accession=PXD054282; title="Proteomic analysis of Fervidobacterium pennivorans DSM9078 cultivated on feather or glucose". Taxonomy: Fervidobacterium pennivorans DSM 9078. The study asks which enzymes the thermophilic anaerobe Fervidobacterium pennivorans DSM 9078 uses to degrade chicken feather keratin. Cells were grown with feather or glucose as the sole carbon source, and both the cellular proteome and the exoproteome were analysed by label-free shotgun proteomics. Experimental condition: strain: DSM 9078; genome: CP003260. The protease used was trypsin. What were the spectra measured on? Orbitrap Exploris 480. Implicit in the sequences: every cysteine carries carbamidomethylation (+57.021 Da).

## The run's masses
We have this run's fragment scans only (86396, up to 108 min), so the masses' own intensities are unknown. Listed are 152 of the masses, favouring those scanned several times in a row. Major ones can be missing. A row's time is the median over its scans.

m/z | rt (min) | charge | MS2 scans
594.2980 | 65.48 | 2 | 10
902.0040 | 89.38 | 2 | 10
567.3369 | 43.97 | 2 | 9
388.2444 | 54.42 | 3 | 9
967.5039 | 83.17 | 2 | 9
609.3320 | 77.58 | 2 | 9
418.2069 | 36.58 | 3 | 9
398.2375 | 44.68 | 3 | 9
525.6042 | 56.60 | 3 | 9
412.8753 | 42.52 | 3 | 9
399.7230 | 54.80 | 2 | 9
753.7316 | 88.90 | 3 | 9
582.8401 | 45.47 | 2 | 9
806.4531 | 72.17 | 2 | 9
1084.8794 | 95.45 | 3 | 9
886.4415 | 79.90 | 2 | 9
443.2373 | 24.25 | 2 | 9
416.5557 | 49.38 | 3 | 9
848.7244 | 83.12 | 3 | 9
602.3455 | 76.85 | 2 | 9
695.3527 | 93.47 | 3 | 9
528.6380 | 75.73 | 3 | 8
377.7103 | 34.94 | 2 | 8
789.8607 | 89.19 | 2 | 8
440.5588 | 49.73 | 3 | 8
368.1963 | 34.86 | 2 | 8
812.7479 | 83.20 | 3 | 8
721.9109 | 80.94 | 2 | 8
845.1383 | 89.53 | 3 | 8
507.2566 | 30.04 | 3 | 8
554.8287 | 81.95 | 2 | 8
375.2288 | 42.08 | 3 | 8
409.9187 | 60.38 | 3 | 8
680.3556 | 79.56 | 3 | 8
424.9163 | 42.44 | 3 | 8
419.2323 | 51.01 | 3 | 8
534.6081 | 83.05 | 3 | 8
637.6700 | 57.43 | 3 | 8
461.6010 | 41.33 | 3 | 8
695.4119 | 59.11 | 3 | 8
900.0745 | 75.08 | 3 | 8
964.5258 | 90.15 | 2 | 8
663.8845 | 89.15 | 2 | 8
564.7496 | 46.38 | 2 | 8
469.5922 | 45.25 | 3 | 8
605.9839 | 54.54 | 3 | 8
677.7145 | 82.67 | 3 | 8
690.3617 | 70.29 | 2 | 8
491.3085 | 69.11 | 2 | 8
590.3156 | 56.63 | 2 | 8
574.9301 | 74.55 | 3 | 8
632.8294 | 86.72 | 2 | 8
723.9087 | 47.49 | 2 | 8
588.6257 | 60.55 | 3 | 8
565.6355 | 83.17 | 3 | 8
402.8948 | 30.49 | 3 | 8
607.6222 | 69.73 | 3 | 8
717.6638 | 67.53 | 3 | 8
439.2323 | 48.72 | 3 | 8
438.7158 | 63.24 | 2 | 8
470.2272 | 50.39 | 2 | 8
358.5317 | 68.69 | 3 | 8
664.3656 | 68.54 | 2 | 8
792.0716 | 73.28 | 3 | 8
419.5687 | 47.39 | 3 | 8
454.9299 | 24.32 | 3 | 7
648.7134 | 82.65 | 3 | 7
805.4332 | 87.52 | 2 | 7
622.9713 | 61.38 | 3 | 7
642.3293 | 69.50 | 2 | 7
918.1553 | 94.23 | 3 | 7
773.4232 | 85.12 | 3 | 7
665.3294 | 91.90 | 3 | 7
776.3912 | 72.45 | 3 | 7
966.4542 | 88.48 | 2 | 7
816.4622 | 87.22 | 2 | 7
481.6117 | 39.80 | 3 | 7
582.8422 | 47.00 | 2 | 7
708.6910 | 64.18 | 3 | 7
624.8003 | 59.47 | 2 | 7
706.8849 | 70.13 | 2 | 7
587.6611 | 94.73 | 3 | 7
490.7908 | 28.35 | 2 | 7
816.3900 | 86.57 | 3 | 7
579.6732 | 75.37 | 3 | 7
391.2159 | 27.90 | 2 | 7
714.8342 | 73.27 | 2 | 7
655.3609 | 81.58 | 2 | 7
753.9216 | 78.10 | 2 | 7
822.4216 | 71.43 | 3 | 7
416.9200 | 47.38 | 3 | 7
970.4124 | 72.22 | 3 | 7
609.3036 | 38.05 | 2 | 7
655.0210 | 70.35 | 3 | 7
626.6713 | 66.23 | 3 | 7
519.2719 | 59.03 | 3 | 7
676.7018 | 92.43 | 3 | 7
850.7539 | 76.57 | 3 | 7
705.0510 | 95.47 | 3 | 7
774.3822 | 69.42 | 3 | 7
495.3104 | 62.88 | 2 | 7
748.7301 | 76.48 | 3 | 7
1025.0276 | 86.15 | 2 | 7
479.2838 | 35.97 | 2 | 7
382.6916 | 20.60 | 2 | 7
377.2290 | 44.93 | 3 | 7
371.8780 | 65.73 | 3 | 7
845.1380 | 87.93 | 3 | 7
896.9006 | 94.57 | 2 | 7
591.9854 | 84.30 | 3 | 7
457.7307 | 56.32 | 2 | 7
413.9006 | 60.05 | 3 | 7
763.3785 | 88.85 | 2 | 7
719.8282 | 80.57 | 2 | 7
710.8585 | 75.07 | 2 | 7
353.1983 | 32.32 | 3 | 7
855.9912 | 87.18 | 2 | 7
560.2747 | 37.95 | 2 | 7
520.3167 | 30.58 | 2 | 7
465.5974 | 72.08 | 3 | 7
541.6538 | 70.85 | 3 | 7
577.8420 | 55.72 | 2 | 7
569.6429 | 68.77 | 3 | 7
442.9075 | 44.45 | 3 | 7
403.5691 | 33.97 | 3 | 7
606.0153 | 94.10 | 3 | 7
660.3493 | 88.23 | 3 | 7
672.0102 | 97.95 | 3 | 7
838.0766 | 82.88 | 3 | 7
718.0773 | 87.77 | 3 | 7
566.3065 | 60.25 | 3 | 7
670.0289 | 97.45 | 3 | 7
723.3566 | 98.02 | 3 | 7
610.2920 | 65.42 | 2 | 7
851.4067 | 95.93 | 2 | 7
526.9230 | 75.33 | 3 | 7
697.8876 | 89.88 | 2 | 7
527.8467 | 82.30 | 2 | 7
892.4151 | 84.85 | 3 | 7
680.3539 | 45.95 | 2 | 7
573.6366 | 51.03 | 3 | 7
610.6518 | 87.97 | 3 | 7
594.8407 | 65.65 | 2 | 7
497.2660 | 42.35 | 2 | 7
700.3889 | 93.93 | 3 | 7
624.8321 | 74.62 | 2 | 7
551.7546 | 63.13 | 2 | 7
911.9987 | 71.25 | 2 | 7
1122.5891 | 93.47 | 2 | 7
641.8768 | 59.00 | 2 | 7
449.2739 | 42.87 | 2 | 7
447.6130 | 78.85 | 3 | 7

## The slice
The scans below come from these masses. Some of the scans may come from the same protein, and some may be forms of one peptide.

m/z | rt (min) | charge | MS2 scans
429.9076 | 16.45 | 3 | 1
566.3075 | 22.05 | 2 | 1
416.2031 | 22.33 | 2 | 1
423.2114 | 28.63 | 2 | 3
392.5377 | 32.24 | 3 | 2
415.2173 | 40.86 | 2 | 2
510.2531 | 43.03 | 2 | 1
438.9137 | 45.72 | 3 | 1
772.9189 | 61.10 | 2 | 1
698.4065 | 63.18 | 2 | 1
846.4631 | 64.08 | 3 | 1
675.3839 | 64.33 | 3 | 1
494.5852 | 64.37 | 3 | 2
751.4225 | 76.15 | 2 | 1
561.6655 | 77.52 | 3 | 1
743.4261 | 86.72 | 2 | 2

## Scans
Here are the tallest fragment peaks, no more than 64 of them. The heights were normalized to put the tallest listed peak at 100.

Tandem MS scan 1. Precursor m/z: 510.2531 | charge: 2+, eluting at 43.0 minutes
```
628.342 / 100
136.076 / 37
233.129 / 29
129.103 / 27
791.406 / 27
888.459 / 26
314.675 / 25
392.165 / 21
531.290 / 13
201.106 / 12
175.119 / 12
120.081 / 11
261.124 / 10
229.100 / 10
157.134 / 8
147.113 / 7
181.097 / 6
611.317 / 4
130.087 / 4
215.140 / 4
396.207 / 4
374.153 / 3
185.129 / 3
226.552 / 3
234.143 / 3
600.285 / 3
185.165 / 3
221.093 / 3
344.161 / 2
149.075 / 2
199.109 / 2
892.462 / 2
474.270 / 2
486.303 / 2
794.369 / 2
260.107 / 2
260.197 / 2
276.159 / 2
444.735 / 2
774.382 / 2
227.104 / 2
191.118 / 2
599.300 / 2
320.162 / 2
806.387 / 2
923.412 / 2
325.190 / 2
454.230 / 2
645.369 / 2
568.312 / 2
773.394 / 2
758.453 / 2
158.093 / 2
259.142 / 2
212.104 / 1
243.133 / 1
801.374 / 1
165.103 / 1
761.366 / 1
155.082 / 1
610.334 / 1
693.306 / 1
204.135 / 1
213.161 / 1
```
Annotation: 175.12 (y1), 474.27 (y4), 531.29 (y5), 628.34 (y6), 314.68 (y6²⁺), 791.41 (y7), 396.21 (y7²⁺), 888.46 (y8), 444.74 (y8²⁺), 229.10 (b2), 392.17 (b3), 158.09 (y1-NH3), 610.33 (y6-H2O), 611.32 (y6-NH3), 773.39 (y7-H2O), 774.38 (y7-NH3), 374.15 (b3-H2O), 201.11 (a2), 155.08 (int. PG), 212.10 (int. PGG), 215.14 (int. LE-CO), 233.13 (int. PY-CO), 243.13 (int. LE), 261.12 (int. PY), 325.19 (int. PGGL), 454.23 (int. PGGLE), 136.08 (immonium Y)
ID: MPYPGGLER
Confidence in the match: 99%
Alternatives: none

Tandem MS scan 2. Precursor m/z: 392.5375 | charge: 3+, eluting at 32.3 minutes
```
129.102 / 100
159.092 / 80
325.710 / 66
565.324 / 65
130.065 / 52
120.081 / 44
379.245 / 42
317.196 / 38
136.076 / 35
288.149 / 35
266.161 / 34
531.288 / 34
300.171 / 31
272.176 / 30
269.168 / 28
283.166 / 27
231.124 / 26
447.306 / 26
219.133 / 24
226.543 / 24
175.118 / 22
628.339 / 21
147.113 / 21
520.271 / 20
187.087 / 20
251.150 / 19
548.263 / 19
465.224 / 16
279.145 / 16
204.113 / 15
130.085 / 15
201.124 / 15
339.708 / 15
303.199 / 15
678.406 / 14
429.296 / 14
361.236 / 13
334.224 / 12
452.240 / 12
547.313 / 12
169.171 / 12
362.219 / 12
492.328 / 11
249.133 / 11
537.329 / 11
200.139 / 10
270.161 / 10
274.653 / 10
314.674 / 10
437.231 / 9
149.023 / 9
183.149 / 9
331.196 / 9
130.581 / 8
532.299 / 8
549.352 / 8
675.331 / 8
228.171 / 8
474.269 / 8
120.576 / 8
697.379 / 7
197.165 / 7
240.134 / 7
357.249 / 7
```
Relative to scan 1, this peptide measures about 156.10 Da heavier. The peaks in common include scan 1's y1, y4, y5, y6 and y6²⁺. Shifted by that mass: that scan's b3 to 548.26 (b4 here).
Annotation: 175.12 (y1), 474.27 (y4), 531.29 (y5), 628.34 (y6), 314.67 (y6²⁺), 288.15 (b2), 548.26 (b4), 520.27 (a4), 136.08 (immonium Y)
ID: RMPYPGGLER
Confidence in the match: 80%
Alternatives: none

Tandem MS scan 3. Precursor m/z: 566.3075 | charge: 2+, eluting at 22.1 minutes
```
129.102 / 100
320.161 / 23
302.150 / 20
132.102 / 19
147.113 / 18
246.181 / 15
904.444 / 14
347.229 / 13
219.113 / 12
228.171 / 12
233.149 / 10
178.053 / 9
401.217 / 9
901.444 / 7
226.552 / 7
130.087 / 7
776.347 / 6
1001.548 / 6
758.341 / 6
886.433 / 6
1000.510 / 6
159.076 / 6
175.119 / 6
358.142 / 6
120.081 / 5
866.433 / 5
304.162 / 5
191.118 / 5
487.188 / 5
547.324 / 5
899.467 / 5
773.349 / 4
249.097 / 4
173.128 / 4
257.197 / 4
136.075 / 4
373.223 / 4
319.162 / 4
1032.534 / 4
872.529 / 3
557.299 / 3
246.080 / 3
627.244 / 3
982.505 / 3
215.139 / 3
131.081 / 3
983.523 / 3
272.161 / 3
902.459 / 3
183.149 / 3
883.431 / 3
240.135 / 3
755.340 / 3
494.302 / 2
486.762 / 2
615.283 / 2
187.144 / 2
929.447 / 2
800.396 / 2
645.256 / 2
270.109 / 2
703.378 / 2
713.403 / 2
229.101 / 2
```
Annotation: 132.10 (y1), 233.15 (y2), 776.35 (y7), 904.44 (y8), 1032.53 (y9), 228.17 (b2), 713.40 (b6), 899.47 (b8), 1000.51 (b9), 215.14 (y2-H2O), 272.16 (y3-H2O), 758.34 (y7-H2O), 886.43 (y8-H2O), 982.51 (b9-H2O), 557.30 (precursor-H2O²⁺), 358.14 (int. PME), 487.19 (int. PMEE), 645.26 (int. PMEEGT)
ID: VKKPMEEGTI
Confidence in the match: 99%
Alternatives: none

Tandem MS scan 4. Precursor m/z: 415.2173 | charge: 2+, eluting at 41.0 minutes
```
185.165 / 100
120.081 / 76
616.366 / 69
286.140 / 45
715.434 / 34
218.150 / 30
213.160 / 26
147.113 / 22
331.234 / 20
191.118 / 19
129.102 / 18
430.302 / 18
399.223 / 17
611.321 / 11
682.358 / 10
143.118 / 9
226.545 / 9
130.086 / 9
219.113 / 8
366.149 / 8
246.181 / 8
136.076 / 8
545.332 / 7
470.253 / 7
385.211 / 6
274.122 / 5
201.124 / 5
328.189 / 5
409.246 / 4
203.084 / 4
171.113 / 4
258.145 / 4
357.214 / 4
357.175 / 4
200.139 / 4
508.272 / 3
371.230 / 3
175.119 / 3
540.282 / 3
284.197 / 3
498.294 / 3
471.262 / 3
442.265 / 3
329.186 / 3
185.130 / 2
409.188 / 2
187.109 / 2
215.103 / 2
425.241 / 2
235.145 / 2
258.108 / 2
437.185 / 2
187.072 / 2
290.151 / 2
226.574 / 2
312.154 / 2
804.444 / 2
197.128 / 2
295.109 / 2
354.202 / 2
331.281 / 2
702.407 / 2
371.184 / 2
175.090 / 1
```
Annotation: 147.11 (y1), 246.18 (y2), 409.25 (y3), 540.28 (y4), 611.32 (y5), 682.36 (y6), 219.11 (b2), 290.15 (b3), 129.10 (y1-H2O), 130.09 (y1-NH3), 191.12 (a2), 274.12 (int. AAM), 366.15 (int. AMY), 437.19 (int. AAMY), 120.08 (immonium F), 136.08 (immonium Y)
ID: FAAMYVK
Confidence in the match: 99%
Alternatives: none
Further peaks fit a co-eluting peptide: IVADVLAK [z=2] - 213.16 (b2), 218.15 (y2), 284.20 (b3), 331.23 (y3), 399.22 (b4), 430.30 (y4), 498.29 (b5), 545.33 (y5), 616.37 (y6), 715.43 (y7)

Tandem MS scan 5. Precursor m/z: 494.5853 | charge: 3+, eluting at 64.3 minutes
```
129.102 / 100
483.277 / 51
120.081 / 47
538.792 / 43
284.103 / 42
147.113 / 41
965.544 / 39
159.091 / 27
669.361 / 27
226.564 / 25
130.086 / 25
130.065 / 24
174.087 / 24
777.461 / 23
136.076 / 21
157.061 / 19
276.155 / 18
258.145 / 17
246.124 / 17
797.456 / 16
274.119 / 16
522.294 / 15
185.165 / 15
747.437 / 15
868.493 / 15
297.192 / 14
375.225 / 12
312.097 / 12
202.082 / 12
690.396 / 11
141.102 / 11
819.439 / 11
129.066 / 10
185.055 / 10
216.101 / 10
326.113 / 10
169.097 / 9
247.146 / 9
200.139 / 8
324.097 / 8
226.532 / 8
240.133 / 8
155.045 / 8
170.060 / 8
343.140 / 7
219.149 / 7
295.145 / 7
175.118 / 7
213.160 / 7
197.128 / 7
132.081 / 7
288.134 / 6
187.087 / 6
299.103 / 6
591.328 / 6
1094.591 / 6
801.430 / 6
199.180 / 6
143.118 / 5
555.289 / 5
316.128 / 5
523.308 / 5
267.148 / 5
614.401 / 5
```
Annotation: 147.11 (y1), 276.16 (y2), 375.23 (y3), 522.29 (y4), 669.36 (y5), 797.46 (y6), 868.49 (y7), 965.54 (y8), 483.28 (y8²⁺), 1094.59 (y9), 202.08 (b2), 129.10 (y1-H2O), 130.09 (y1-NH3), 258.15 (y2-H2O), 538.79 (y9-H2O²⁺), 185.06 (b2-NH3), 174.09 (a2), 141.10 (int. PA-CO), 169.10 (int. PA), 200.14 (int. AK), 219.15 (int. FV-CO), 246.12 (int. SW-CO), 247.15 (int. FV), 267.15 (int. FF-CO), 274.12 (int. SW), 288.13 (int. WE-CO), 295.15 (int. FF), 297.19 (int. PAK), 316.13 (int. WE), 591.33 (int. PAKFF), 690.40 (int. PAKFFV), 120.08 (immonium F), 159.09 (immonium W)
ID: NSWEPAKFFVEK
Confidence in the match: 99%
Alternatives: none

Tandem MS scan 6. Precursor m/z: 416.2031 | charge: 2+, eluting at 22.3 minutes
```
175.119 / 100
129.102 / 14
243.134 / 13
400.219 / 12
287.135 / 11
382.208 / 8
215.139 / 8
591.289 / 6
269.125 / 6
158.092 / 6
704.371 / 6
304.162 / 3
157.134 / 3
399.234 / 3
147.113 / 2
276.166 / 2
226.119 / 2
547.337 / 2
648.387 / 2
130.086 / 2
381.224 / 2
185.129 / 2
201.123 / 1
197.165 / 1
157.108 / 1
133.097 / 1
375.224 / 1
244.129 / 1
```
Annotation: 147.11 (y1), 129.10 (y1-H2O), 130.09 (y1-NH3), 201.12 (y2-NH3)
ID: NSWEPAK
Confidence in the match: 60%
Alternatives: none

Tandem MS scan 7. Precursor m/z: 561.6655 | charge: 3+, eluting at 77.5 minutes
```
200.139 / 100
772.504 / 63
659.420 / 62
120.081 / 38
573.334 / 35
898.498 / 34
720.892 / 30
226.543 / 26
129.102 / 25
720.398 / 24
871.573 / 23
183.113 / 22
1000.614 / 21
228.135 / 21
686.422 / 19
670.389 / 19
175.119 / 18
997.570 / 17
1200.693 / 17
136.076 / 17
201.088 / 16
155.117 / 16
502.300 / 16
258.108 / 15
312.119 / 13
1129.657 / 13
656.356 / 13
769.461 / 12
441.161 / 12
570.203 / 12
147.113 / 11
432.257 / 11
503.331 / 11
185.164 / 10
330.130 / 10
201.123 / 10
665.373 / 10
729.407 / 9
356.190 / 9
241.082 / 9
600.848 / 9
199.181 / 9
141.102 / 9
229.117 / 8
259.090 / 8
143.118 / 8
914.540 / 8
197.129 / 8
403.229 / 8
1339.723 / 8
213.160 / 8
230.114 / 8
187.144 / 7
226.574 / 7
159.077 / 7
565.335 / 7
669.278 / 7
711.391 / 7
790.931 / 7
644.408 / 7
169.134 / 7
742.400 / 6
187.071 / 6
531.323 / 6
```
Annotation: 175.12 (y1), 403.23 (y3), 502.30 (y4), 573.33 (y5), 686.42 (y6), 914.54 (y8), 670.39 (b6), 769.46 (b7), 898.50 (b8), 997.57 (b9)
ID: RLTLEGVEVIAVVER
Confidence in the match: 99%
Alternatives: none
Further peaks fit a co-eluting peptide: NLQEAEEVLVGSLRK [z=3] - 147.11 (y1), 228.14 (b2), 503.33 (y4), 659.42 (y6), 772.50 (y7), 871.57 (y8), 1000.61 (y9), 1129.66 (y10), 1200.69 (y11)

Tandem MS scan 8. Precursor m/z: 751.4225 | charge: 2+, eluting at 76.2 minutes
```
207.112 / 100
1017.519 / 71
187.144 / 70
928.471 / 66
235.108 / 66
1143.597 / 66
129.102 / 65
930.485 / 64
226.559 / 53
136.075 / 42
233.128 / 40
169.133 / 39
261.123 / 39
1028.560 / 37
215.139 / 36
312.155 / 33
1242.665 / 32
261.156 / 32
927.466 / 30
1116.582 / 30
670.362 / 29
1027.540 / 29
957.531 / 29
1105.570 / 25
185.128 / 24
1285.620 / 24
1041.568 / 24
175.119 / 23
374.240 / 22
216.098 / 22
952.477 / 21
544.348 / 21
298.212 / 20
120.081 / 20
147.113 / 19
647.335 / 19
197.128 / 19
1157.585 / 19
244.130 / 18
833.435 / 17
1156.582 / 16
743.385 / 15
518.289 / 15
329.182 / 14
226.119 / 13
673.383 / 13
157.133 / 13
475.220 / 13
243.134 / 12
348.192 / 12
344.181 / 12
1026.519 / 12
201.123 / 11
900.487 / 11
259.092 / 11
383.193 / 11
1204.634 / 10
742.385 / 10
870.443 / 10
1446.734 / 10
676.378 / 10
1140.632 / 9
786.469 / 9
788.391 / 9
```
Annotation: 175.12 (y1), 676.38 (y6), 1105.57 (y11), 1204.63 (y12), 185.13 (b2), 298.21 (b3), 1041.57 (y11-CH4SO), 1140.63 (y12-CH4SO), 157.13 (a2)
ID: AIIVGSGDIGLIM[+15.9949]AR
Confidence in the match: 90%
Alternatives: none
Further peaks fit a co-eluting peptide: YPVDAGNLEGILNK [z=2] - 147.11 (y1), 261.12 (b2), 261.16 (y2), 374.24 (y3), 475.22 (b4), 544.35 (y5), 673.38 (y6), 786.47 (y7), 957.53 (y9), 1143.60 (y11), 1242.67 (y12)

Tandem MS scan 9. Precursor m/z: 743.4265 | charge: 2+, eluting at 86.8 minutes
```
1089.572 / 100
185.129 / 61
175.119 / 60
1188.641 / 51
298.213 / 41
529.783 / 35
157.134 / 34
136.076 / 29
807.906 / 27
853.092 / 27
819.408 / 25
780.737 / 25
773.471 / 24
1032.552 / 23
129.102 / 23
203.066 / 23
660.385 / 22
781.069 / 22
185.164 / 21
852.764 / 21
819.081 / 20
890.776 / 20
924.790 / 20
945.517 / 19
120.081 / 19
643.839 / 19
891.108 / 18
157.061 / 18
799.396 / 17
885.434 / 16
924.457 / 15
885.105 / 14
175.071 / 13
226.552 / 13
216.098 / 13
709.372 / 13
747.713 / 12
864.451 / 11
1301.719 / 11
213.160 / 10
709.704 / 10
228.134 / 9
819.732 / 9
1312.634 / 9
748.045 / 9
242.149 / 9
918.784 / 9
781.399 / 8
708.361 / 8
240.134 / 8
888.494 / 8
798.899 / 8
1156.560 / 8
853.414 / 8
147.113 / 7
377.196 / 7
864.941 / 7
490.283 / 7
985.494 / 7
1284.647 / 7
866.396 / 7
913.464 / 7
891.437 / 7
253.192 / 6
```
Compared with scan 8, this peptide measures about 15.99 Da lighter. Shared peaks include scan 8's b2, b3 and y1. Shifted by that mass: that scan's y6 to 660.39, y11 to 1089.57, y12 to 1188.64.
Annotation: 175.12 (y1), 377.20 (y3), 490.28 (y4), 660.39 (y6), 773.47 (y7), 888.49 (y8), 945.52 (y9), 1032.55 (y10), 1089.57 (y11), 1188.64 (y12), 1301.72 (y13), 185.13 (b2), 298.21 (b3), 157.13 (a2)
ID: AIIVGSGDIGLIMAR
Confidence in the match: 99%
Alternatives: none

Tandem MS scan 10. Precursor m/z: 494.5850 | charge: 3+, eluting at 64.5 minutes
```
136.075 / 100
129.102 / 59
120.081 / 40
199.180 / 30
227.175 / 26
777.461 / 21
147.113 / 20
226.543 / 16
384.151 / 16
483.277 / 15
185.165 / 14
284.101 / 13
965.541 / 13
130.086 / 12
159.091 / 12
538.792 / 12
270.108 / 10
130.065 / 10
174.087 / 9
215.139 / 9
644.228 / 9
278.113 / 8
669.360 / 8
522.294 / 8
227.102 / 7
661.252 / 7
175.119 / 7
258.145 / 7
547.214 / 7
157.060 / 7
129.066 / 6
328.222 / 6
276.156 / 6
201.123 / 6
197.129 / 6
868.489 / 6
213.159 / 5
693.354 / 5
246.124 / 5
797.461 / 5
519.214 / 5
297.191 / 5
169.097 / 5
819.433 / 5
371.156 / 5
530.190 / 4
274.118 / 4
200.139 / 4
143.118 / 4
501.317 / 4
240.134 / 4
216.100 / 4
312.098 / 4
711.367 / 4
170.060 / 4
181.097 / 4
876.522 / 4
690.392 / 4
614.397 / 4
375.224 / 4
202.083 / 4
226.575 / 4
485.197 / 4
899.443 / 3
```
The same precursor as scan 5 and at about the same time. The peaks in common include that scan's y2, y3, y4, y5, y6, y7, y8 and y8²⁺.
Annotation: 147.11 (y1), 276.16 (y2), 375.22 (y3), 522.29 (y4), 669.36 (y5), 797.46 (y6), 868.49 (y7), 965.54 (y8), 483.28 (y8²⁺), 202.08 (b2), 129.10 (y1-H2O), 130.09 (y1-NH3), 258.15 (y2-H2O), 538.79 (y9-H2O²⁺), 174.09 (a2), 297.19 (int. PAK), 120.08 (immonium F), 159.09 (immonium W)
ID: NSWEPAKFFVEK
Confidence in the match: 99%
Alternatives: none

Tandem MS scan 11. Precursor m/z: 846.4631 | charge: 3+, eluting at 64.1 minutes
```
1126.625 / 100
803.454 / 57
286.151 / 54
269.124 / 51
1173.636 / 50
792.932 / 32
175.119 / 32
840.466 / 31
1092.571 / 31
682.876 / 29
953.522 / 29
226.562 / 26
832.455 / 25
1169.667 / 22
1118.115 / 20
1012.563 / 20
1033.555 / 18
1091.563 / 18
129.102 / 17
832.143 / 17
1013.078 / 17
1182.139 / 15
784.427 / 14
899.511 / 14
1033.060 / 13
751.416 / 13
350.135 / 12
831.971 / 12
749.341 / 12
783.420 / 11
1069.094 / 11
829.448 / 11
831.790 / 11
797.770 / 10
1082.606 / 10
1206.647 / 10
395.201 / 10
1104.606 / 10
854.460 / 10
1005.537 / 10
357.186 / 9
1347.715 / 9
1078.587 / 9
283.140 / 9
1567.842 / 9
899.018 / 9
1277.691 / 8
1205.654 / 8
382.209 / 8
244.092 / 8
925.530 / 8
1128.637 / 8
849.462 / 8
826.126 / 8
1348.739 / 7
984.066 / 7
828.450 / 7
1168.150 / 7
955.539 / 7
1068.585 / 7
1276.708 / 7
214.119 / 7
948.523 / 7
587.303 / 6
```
Annotation: 175.12 (y1), 849.46 (y8), 948.52 (y9), 1005.54 (y10), 1173.64 (y12), 792.93 (y16²⁺), 899.02 (y18²⁺), 955.54 (y19²⁺), 984.07 (y20²⁺), 1012.56 (y21²⁺), 1126.63 (y23²⁺), 751.42 (y23³⁺), 803.45 (y24³⁺), 286.15 (b2), 854.46 (b8), 953.52 (b9), 682.88 (b13²⁺), 1033.06 (b21²⁺), 1082.61 (b22²⁺), 1118.12 (b23²⁺), 1182.14 (b24²⁺), 357.19 (y3-NH3), 1567.84 (y16-NH3), 784.43 (y16-NH3²⁺), 1069.09 (y22-H2O²⁺), 269.12 (b2-NH3), 1033.56 (b10-NH3), 1347.72 (b13-NH3), 925.53 (a9), 840.47 (precursor-H2O³⁺), 899.51 (y18²⁺+i)
ID: ERPMGGILVPGTRPAGVFTAGVAQR
Confidence in the match: 99%
Alternatives: none

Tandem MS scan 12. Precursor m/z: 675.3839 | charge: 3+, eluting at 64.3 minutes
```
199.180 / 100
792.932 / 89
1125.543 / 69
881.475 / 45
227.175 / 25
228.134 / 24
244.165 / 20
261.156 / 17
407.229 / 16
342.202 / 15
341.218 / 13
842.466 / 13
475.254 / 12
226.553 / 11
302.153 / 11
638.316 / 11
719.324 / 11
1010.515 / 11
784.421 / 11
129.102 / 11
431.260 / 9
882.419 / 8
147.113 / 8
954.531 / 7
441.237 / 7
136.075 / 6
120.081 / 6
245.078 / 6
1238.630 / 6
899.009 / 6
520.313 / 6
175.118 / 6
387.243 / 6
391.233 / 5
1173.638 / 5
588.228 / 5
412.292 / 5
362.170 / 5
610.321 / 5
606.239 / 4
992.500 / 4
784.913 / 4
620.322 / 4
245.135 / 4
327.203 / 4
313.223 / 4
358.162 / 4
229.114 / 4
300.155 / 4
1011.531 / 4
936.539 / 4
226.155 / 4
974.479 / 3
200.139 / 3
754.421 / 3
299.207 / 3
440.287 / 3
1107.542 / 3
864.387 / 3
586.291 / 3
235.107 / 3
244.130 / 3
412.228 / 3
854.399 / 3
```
Relative to scan 11, this peptide measures about 513.24 Da lighter. The peaks in common include scan 11's y1, y12, y16²⁺ and y18²⁺. Moved by the same mass: that scan's b8 to 341.22 (b4 here), b9 to 440.29 (b5 here).
Annotation: 175.12 (y1), 1173.64 (y12), 792.93 (y16²⁺), 842.47 (y17²⁺), 899.01 (y18²⁺), 228.13 (b3), 341.22 (b4), 440.29 (b5), 784.42 (y16-NH3²⁺), 200.14 (a3), 313.22 (a4), 412.29 (a5), 412.23 (int. PGTR), 120.08 (immonium F)
ID: GGILVPGTRPAGVFTAGVAQR
Confidence in the match: 80%
Alternatives: none

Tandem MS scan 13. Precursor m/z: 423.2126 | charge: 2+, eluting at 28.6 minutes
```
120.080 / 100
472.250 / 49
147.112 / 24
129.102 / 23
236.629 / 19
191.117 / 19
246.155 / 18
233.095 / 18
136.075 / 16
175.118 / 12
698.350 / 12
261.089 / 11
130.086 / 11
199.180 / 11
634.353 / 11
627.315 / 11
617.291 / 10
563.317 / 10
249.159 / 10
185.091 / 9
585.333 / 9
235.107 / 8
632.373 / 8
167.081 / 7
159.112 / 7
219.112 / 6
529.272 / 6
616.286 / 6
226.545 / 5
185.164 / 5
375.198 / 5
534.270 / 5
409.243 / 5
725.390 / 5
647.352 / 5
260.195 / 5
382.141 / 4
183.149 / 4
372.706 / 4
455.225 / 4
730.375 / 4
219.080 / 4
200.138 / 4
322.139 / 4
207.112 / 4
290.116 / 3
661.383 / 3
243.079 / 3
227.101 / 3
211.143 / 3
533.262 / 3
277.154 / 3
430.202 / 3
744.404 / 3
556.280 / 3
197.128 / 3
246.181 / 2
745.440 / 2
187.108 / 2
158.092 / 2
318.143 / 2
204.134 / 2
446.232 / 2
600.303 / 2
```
Relative to scan 4, this peptide measures about 15.99 Da heavier. Shared peaks include scan 4's b2, y1, y2 and y3. Shifted by that mass: scan 4's y4 to 556.28, y5 to 627.32, y6 to 698.35.
Annotation: 147.11 (y1), 246.18 (y2), 409.24 (y3), 556.28 (y4), 627.32 (y5), 698.35 (y6), 219.11 (b2), 129.10 (y1-H2O), 130.09 (y1-NH3), 563.32 (y5-CH4SO), 634.35 (y6-CH4SO), 191.12 (a2), 290.12 (int. AAM[+15.9949]), 382.14 (int. AM[+15.9949]Y), 120.08 (immonium F), 136.08 (immonium Y)
ID: FAAM[+15.9949]YVK
Confidence in the match: 90%
Alternatives: none

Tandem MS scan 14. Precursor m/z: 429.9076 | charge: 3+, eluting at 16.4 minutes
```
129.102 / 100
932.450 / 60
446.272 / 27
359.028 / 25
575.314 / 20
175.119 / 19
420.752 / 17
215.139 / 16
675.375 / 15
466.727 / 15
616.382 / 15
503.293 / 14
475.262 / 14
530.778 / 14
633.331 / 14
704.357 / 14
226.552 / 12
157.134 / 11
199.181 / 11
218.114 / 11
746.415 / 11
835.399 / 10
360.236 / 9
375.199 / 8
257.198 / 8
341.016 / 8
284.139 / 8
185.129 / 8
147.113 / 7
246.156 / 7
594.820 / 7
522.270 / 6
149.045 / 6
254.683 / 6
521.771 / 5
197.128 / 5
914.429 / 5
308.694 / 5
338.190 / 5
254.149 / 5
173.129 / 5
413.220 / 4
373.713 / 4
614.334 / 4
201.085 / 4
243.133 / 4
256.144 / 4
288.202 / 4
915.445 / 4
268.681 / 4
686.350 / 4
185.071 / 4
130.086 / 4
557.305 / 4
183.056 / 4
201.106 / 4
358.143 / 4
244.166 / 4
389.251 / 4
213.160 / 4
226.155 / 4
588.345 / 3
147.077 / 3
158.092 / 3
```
Against scan 3, the neutral mass is about 156.10 Da heavier. Moved by the same mass: scan 3's y1 to 288.20 (y2 here), y2 to 389.25 (y3 here), y7 to 932.45 (y8 here).
Annotation: 175.12 (y1), 288.20 (y2), 389.25 (y3), 446.27 (y4), 575.31 (y5), 704.36 (y6), 835.40 (y7), 932.45 (y8), 466.73 (y8²⁺), 530.78 (y9²⁺), 594.82 (y10²⁺), 557.31 (b10²⁺), 158.09 (y1-NH3), 686.35 (y6-H2O), 914.43 (y8-H2O), 521.77 (y9-H2O²⁺), 358.14 (int. PME), 522.27 (y9-H2O²⁺+i)
ID: VKKPMEEGTIR
Confidence in the match: 99%
Alternatives: none

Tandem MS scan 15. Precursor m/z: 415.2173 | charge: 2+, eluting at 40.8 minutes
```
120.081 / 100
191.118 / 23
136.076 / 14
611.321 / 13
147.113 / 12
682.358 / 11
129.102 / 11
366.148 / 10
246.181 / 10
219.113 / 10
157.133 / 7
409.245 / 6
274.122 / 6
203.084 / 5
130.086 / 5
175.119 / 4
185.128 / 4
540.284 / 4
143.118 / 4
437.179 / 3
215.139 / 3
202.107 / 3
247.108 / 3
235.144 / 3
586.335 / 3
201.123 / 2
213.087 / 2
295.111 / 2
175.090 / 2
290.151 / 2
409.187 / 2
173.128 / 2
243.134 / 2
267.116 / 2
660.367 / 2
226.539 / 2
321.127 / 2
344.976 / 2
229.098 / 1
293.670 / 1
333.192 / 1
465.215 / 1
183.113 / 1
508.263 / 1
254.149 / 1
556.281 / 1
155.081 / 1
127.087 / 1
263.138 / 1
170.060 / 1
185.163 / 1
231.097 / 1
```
Same precursor as scan 4 and at about the same time. Shared peaks include scan 4's b2, b3, y1, y2, y3, y4, y5 and y6.
Annotation: 147.11 (y1), 246.18 (y2), 409.25 (y3), 540.28 (y4), 611.32 (y5), 682.36 (y6), 219.11 (b2), 290.15 (b3), 129.10 (y1-H2O), 130.09 (y1-NH3), 191.12 (a2), 175.09 (int. AM-CO), 203.08 (int. AM), 235.14 (int. YV-CO), 263.14 (int. YV), 267.12 (int. MY-CO), 274.12 (int. AAM), 295.11 (int. MY), 366.15 (int. AMY), 465.22 (int. AMYV), 120.08 (immonium F), 136.08 (immonium Y)
ID: FAAMYVK
Confidence in the match: 99%
Alternatives: none

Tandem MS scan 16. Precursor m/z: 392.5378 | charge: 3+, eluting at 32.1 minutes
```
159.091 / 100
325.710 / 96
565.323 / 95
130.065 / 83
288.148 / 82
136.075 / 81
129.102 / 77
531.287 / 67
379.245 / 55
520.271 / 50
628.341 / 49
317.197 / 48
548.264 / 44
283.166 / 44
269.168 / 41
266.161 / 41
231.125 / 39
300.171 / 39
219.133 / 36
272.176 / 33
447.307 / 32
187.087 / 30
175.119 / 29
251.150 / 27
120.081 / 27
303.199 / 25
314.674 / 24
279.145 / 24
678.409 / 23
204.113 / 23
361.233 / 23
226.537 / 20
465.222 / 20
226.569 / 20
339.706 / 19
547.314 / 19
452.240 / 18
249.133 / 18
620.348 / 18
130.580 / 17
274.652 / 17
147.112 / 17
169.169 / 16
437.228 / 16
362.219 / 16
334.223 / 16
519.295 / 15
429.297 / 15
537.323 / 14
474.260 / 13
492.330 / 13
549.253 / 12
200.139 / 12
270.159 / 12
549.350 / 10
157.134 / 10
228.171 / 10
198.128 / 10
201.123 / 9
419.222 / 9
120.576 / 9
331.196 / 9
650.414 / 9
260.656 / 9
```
Against scan 1, the neutral mass is about 156.10 Da heavier. Recurring here: scan 1's y1, y5, y6 and y6²⁺. Moved by the same mass: that scan's b3 to 548.26 (b4 here).
Annotation: 175.12 (y1), 531.29 (y5), 628.34 (y6), 314.67 (y6²⁺), 288.15 (b2), 548.26 (b4), 520.27 (a4), 136.08 (immonium Y)
ID: RMPYPGGLER
Confidence in the match: 99%
Alternatives: none

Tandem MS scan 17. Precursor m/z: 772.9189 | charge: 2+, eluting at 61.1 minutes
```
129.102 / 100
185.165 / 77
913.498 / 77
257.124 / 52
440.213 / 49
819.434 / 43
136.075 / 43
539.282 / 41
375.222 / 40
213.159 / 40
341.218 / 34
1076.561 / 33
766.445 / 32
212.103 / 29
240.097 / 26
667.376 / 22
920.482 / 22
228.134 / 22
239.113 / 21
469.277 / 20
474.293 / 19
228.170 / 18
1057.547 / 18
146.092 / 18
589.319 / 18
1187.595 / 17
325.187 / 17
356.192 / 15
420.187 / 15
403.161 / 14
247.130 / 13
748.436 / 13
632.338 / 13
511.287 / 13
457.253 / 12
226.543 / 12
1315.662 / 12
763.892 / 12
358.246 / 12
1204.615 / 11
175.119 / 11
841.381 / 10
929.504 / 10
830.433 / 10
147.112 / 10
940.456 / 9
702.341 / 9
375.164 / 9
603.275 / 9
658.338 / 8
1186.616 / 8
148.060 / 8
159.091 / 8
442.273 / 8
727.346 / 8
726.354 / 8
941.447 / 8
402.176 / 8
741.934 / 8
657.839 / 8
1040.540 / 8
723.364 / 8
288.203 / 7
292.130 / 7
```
Annotation: 148.06 (y1), 247.13 (y2), 375.22 (y3), 474.29 (y4), 589.32 (y5), 913.50 (y8), 457.25 (y8²⁺), 1076.56 (y9), 1204.62 (y10), 213.16 (b2), 341.22 (b3), 469.28 (b4), 632.34 (b5), 1186.62 (y10-H2O), 1187.60 (y10-NH3), 1315.66 (y11-NH3), 657.84 (y11-H2O²⁺), 185.17 (a2), 325.19 (int. PNI), 356.19 (int. VQQ), 375.16 (int. YPN), 420.19 (int. QQY), 440.21 (int. PNID), 539.28 (int. PNIDV), 667.38 (int. PNIDVK), 136.08 (immonium Y), 658.34 (y11-H2O²⁺+i)
ID: IVQQYPNIDVKVE
Confidence in the match: 99%
Alternatives: none

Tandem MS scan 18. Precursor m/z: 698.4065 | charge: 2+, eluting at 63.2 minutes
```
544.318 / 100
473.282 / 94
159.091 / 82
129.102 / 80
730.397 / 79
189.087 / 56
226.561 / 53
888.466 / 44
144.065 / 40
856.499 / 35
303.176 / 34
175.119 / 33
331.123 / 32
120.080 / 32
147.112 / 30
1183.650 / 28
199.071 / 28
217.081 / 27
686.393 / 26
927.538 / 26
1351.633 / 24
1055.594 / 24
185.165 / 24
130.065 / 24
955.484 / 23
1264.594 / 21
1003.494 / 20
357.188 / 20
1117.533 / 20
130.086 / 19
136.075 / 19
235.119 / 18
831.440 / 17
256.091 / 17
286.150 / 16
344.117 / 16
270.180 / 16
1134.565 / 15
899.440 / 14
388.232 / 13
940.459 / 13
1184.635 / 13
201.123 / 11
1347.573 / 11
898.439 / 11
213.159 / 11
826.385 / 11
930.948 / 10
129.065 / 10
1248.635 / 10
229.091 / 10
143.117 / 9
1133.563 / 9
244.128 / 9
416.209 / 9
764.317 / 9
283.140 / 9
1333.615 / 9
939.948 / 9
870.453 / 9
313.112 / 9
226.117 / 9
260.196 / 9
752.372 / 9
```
Annotation: 175.12 (y1), 686.39 (y8), 856.50 (y10), 927.54 (y11), 1055.59 (y13), 1183.65 (y15), 213.16 (b2), 270.18 (b3), 357.19 (y4-NH3), 185.17 (a2)
ID: VIGAGAAGLGAAIGAAR
Confidence in the match: 90%
Alternatives: none

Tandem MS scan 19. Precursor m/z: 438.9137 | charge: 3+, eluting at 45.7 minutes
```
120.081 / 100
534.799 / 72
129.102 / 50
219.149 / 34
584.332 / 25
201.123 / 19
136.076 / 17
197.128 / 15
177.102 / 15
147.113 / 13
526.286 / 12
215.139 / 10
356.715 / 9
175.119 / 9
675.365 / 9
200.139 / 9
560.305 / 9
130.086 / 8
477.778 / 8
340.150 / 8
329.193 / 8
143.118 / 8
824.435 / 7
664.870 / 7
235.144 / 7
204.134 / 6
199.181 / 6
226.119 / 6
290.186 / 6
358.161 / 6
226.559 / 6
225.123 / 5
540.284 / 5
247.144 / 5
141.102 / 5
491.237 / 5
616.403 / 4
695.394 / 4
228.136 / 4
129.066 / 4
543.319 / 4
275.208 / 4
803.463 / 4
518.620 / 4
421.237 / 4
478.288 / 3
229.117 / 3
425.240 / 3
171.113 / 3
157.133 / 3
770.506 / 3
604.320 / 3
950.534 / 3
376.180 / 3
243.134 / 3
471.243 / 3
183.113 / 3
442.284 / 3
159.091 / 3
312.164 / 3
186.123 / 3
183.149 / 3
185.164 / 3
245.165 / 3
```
Annotation: 175.12 (y1), 329.19 (y3), 356.72 (y6²⁺), 421.24 (y7²⁺), 477.78 (y8²⁺), 534.80 (y9²⁺), 584.33 (y10²⁺), 247.14 (b2), 312.16 (y3-NH3), 695.39 (y6-NH3), 824.44 (y7-NH3), 526.29 (y9-NH3²⁺), 219.15 (a2), 200.14 (int. NL-CO), 215.14 (int. LE-CO), 225.12 (int. LE-H2O), 228.14 (int. NL), 243.13 (int. LE), 120.08 (immonium F)
ID: FVNLENRLPGR
Confidence in the match: 99%
Alternatives: none

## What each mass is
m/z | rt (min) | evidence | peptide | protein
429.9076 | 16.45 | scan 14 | VKKPMEEGTIR | Thioredoxin reductase (H9UC38)
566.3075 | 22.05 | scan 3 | VKKPMEEGTI | Thioredoxin reductase (H9UC38)
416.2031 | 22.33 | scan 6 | NSWEPAK (uncertain) | Thioredoxin reductase (H9UC38), if the peptide is right
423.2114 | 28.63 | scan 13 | FAAM[+15.9949]YVK | Thioredoxin reductase (H9UC38)
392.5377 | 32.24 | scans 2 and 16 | RMPYPGGLER | Thioredoxin reductase (H9UC38)
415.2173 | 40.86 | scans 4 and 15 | FAAMYVK | Thioredoxin reductase (H9UC38)
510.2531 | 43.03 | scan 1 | MPYPGGLER | Thioredoxin reductase (H9UC38)
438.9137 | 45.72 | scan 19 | FVNLENRLPGR | Thioredoxin reductase (H9UC38)
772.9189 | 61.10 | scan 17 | IVQQYPNIDVKVE | Thioredoxin reductase (H9UC38)
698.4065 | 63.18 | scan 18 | VIGAGAAGLGAAIGAAR | Thioredoxin reductase (H9UC38)
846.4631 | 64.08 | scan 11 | ERPMGGILVPGTRPAGVFTAGVAQR | Thioredoxin reductase (H9UC38)
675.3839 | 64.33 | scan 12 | GGILVPGTRPAGVFTAGVAQR (uncertain) | Thioredoxin reductase (H9UC38), if the peptide is right
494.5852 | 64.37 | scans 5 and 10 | NSWEPAKFFVEK | Thioredoxin reductase (H9UC38)
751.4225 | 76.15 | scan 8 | AIIVGSGDIGLIM[+15.9949]AR | Thioredoxin reductase (H9UC38)
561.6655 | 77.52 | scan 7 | RLTLEGVEVIAVVER | Thioredoxin reductase (H9UC38)
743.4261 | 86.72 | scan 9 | AIIVGSGDIGLIMAR | Thioredoxin reductase (H9UC38)

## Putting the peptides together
- Scans 1, 3, 4, 5, 7, 8, 9, 10, 11, 13, 14, 15, 16, 17, 18 and 19: 12 peptides of Thioredoxin reductase (Ferpe_0971, H9UC38). These scans cover residues 10-26, 74-86, 123-158, 160-198, 318-336 and 360-370 of its 412 residues. Scans 2, 6 and 12 may belong here too.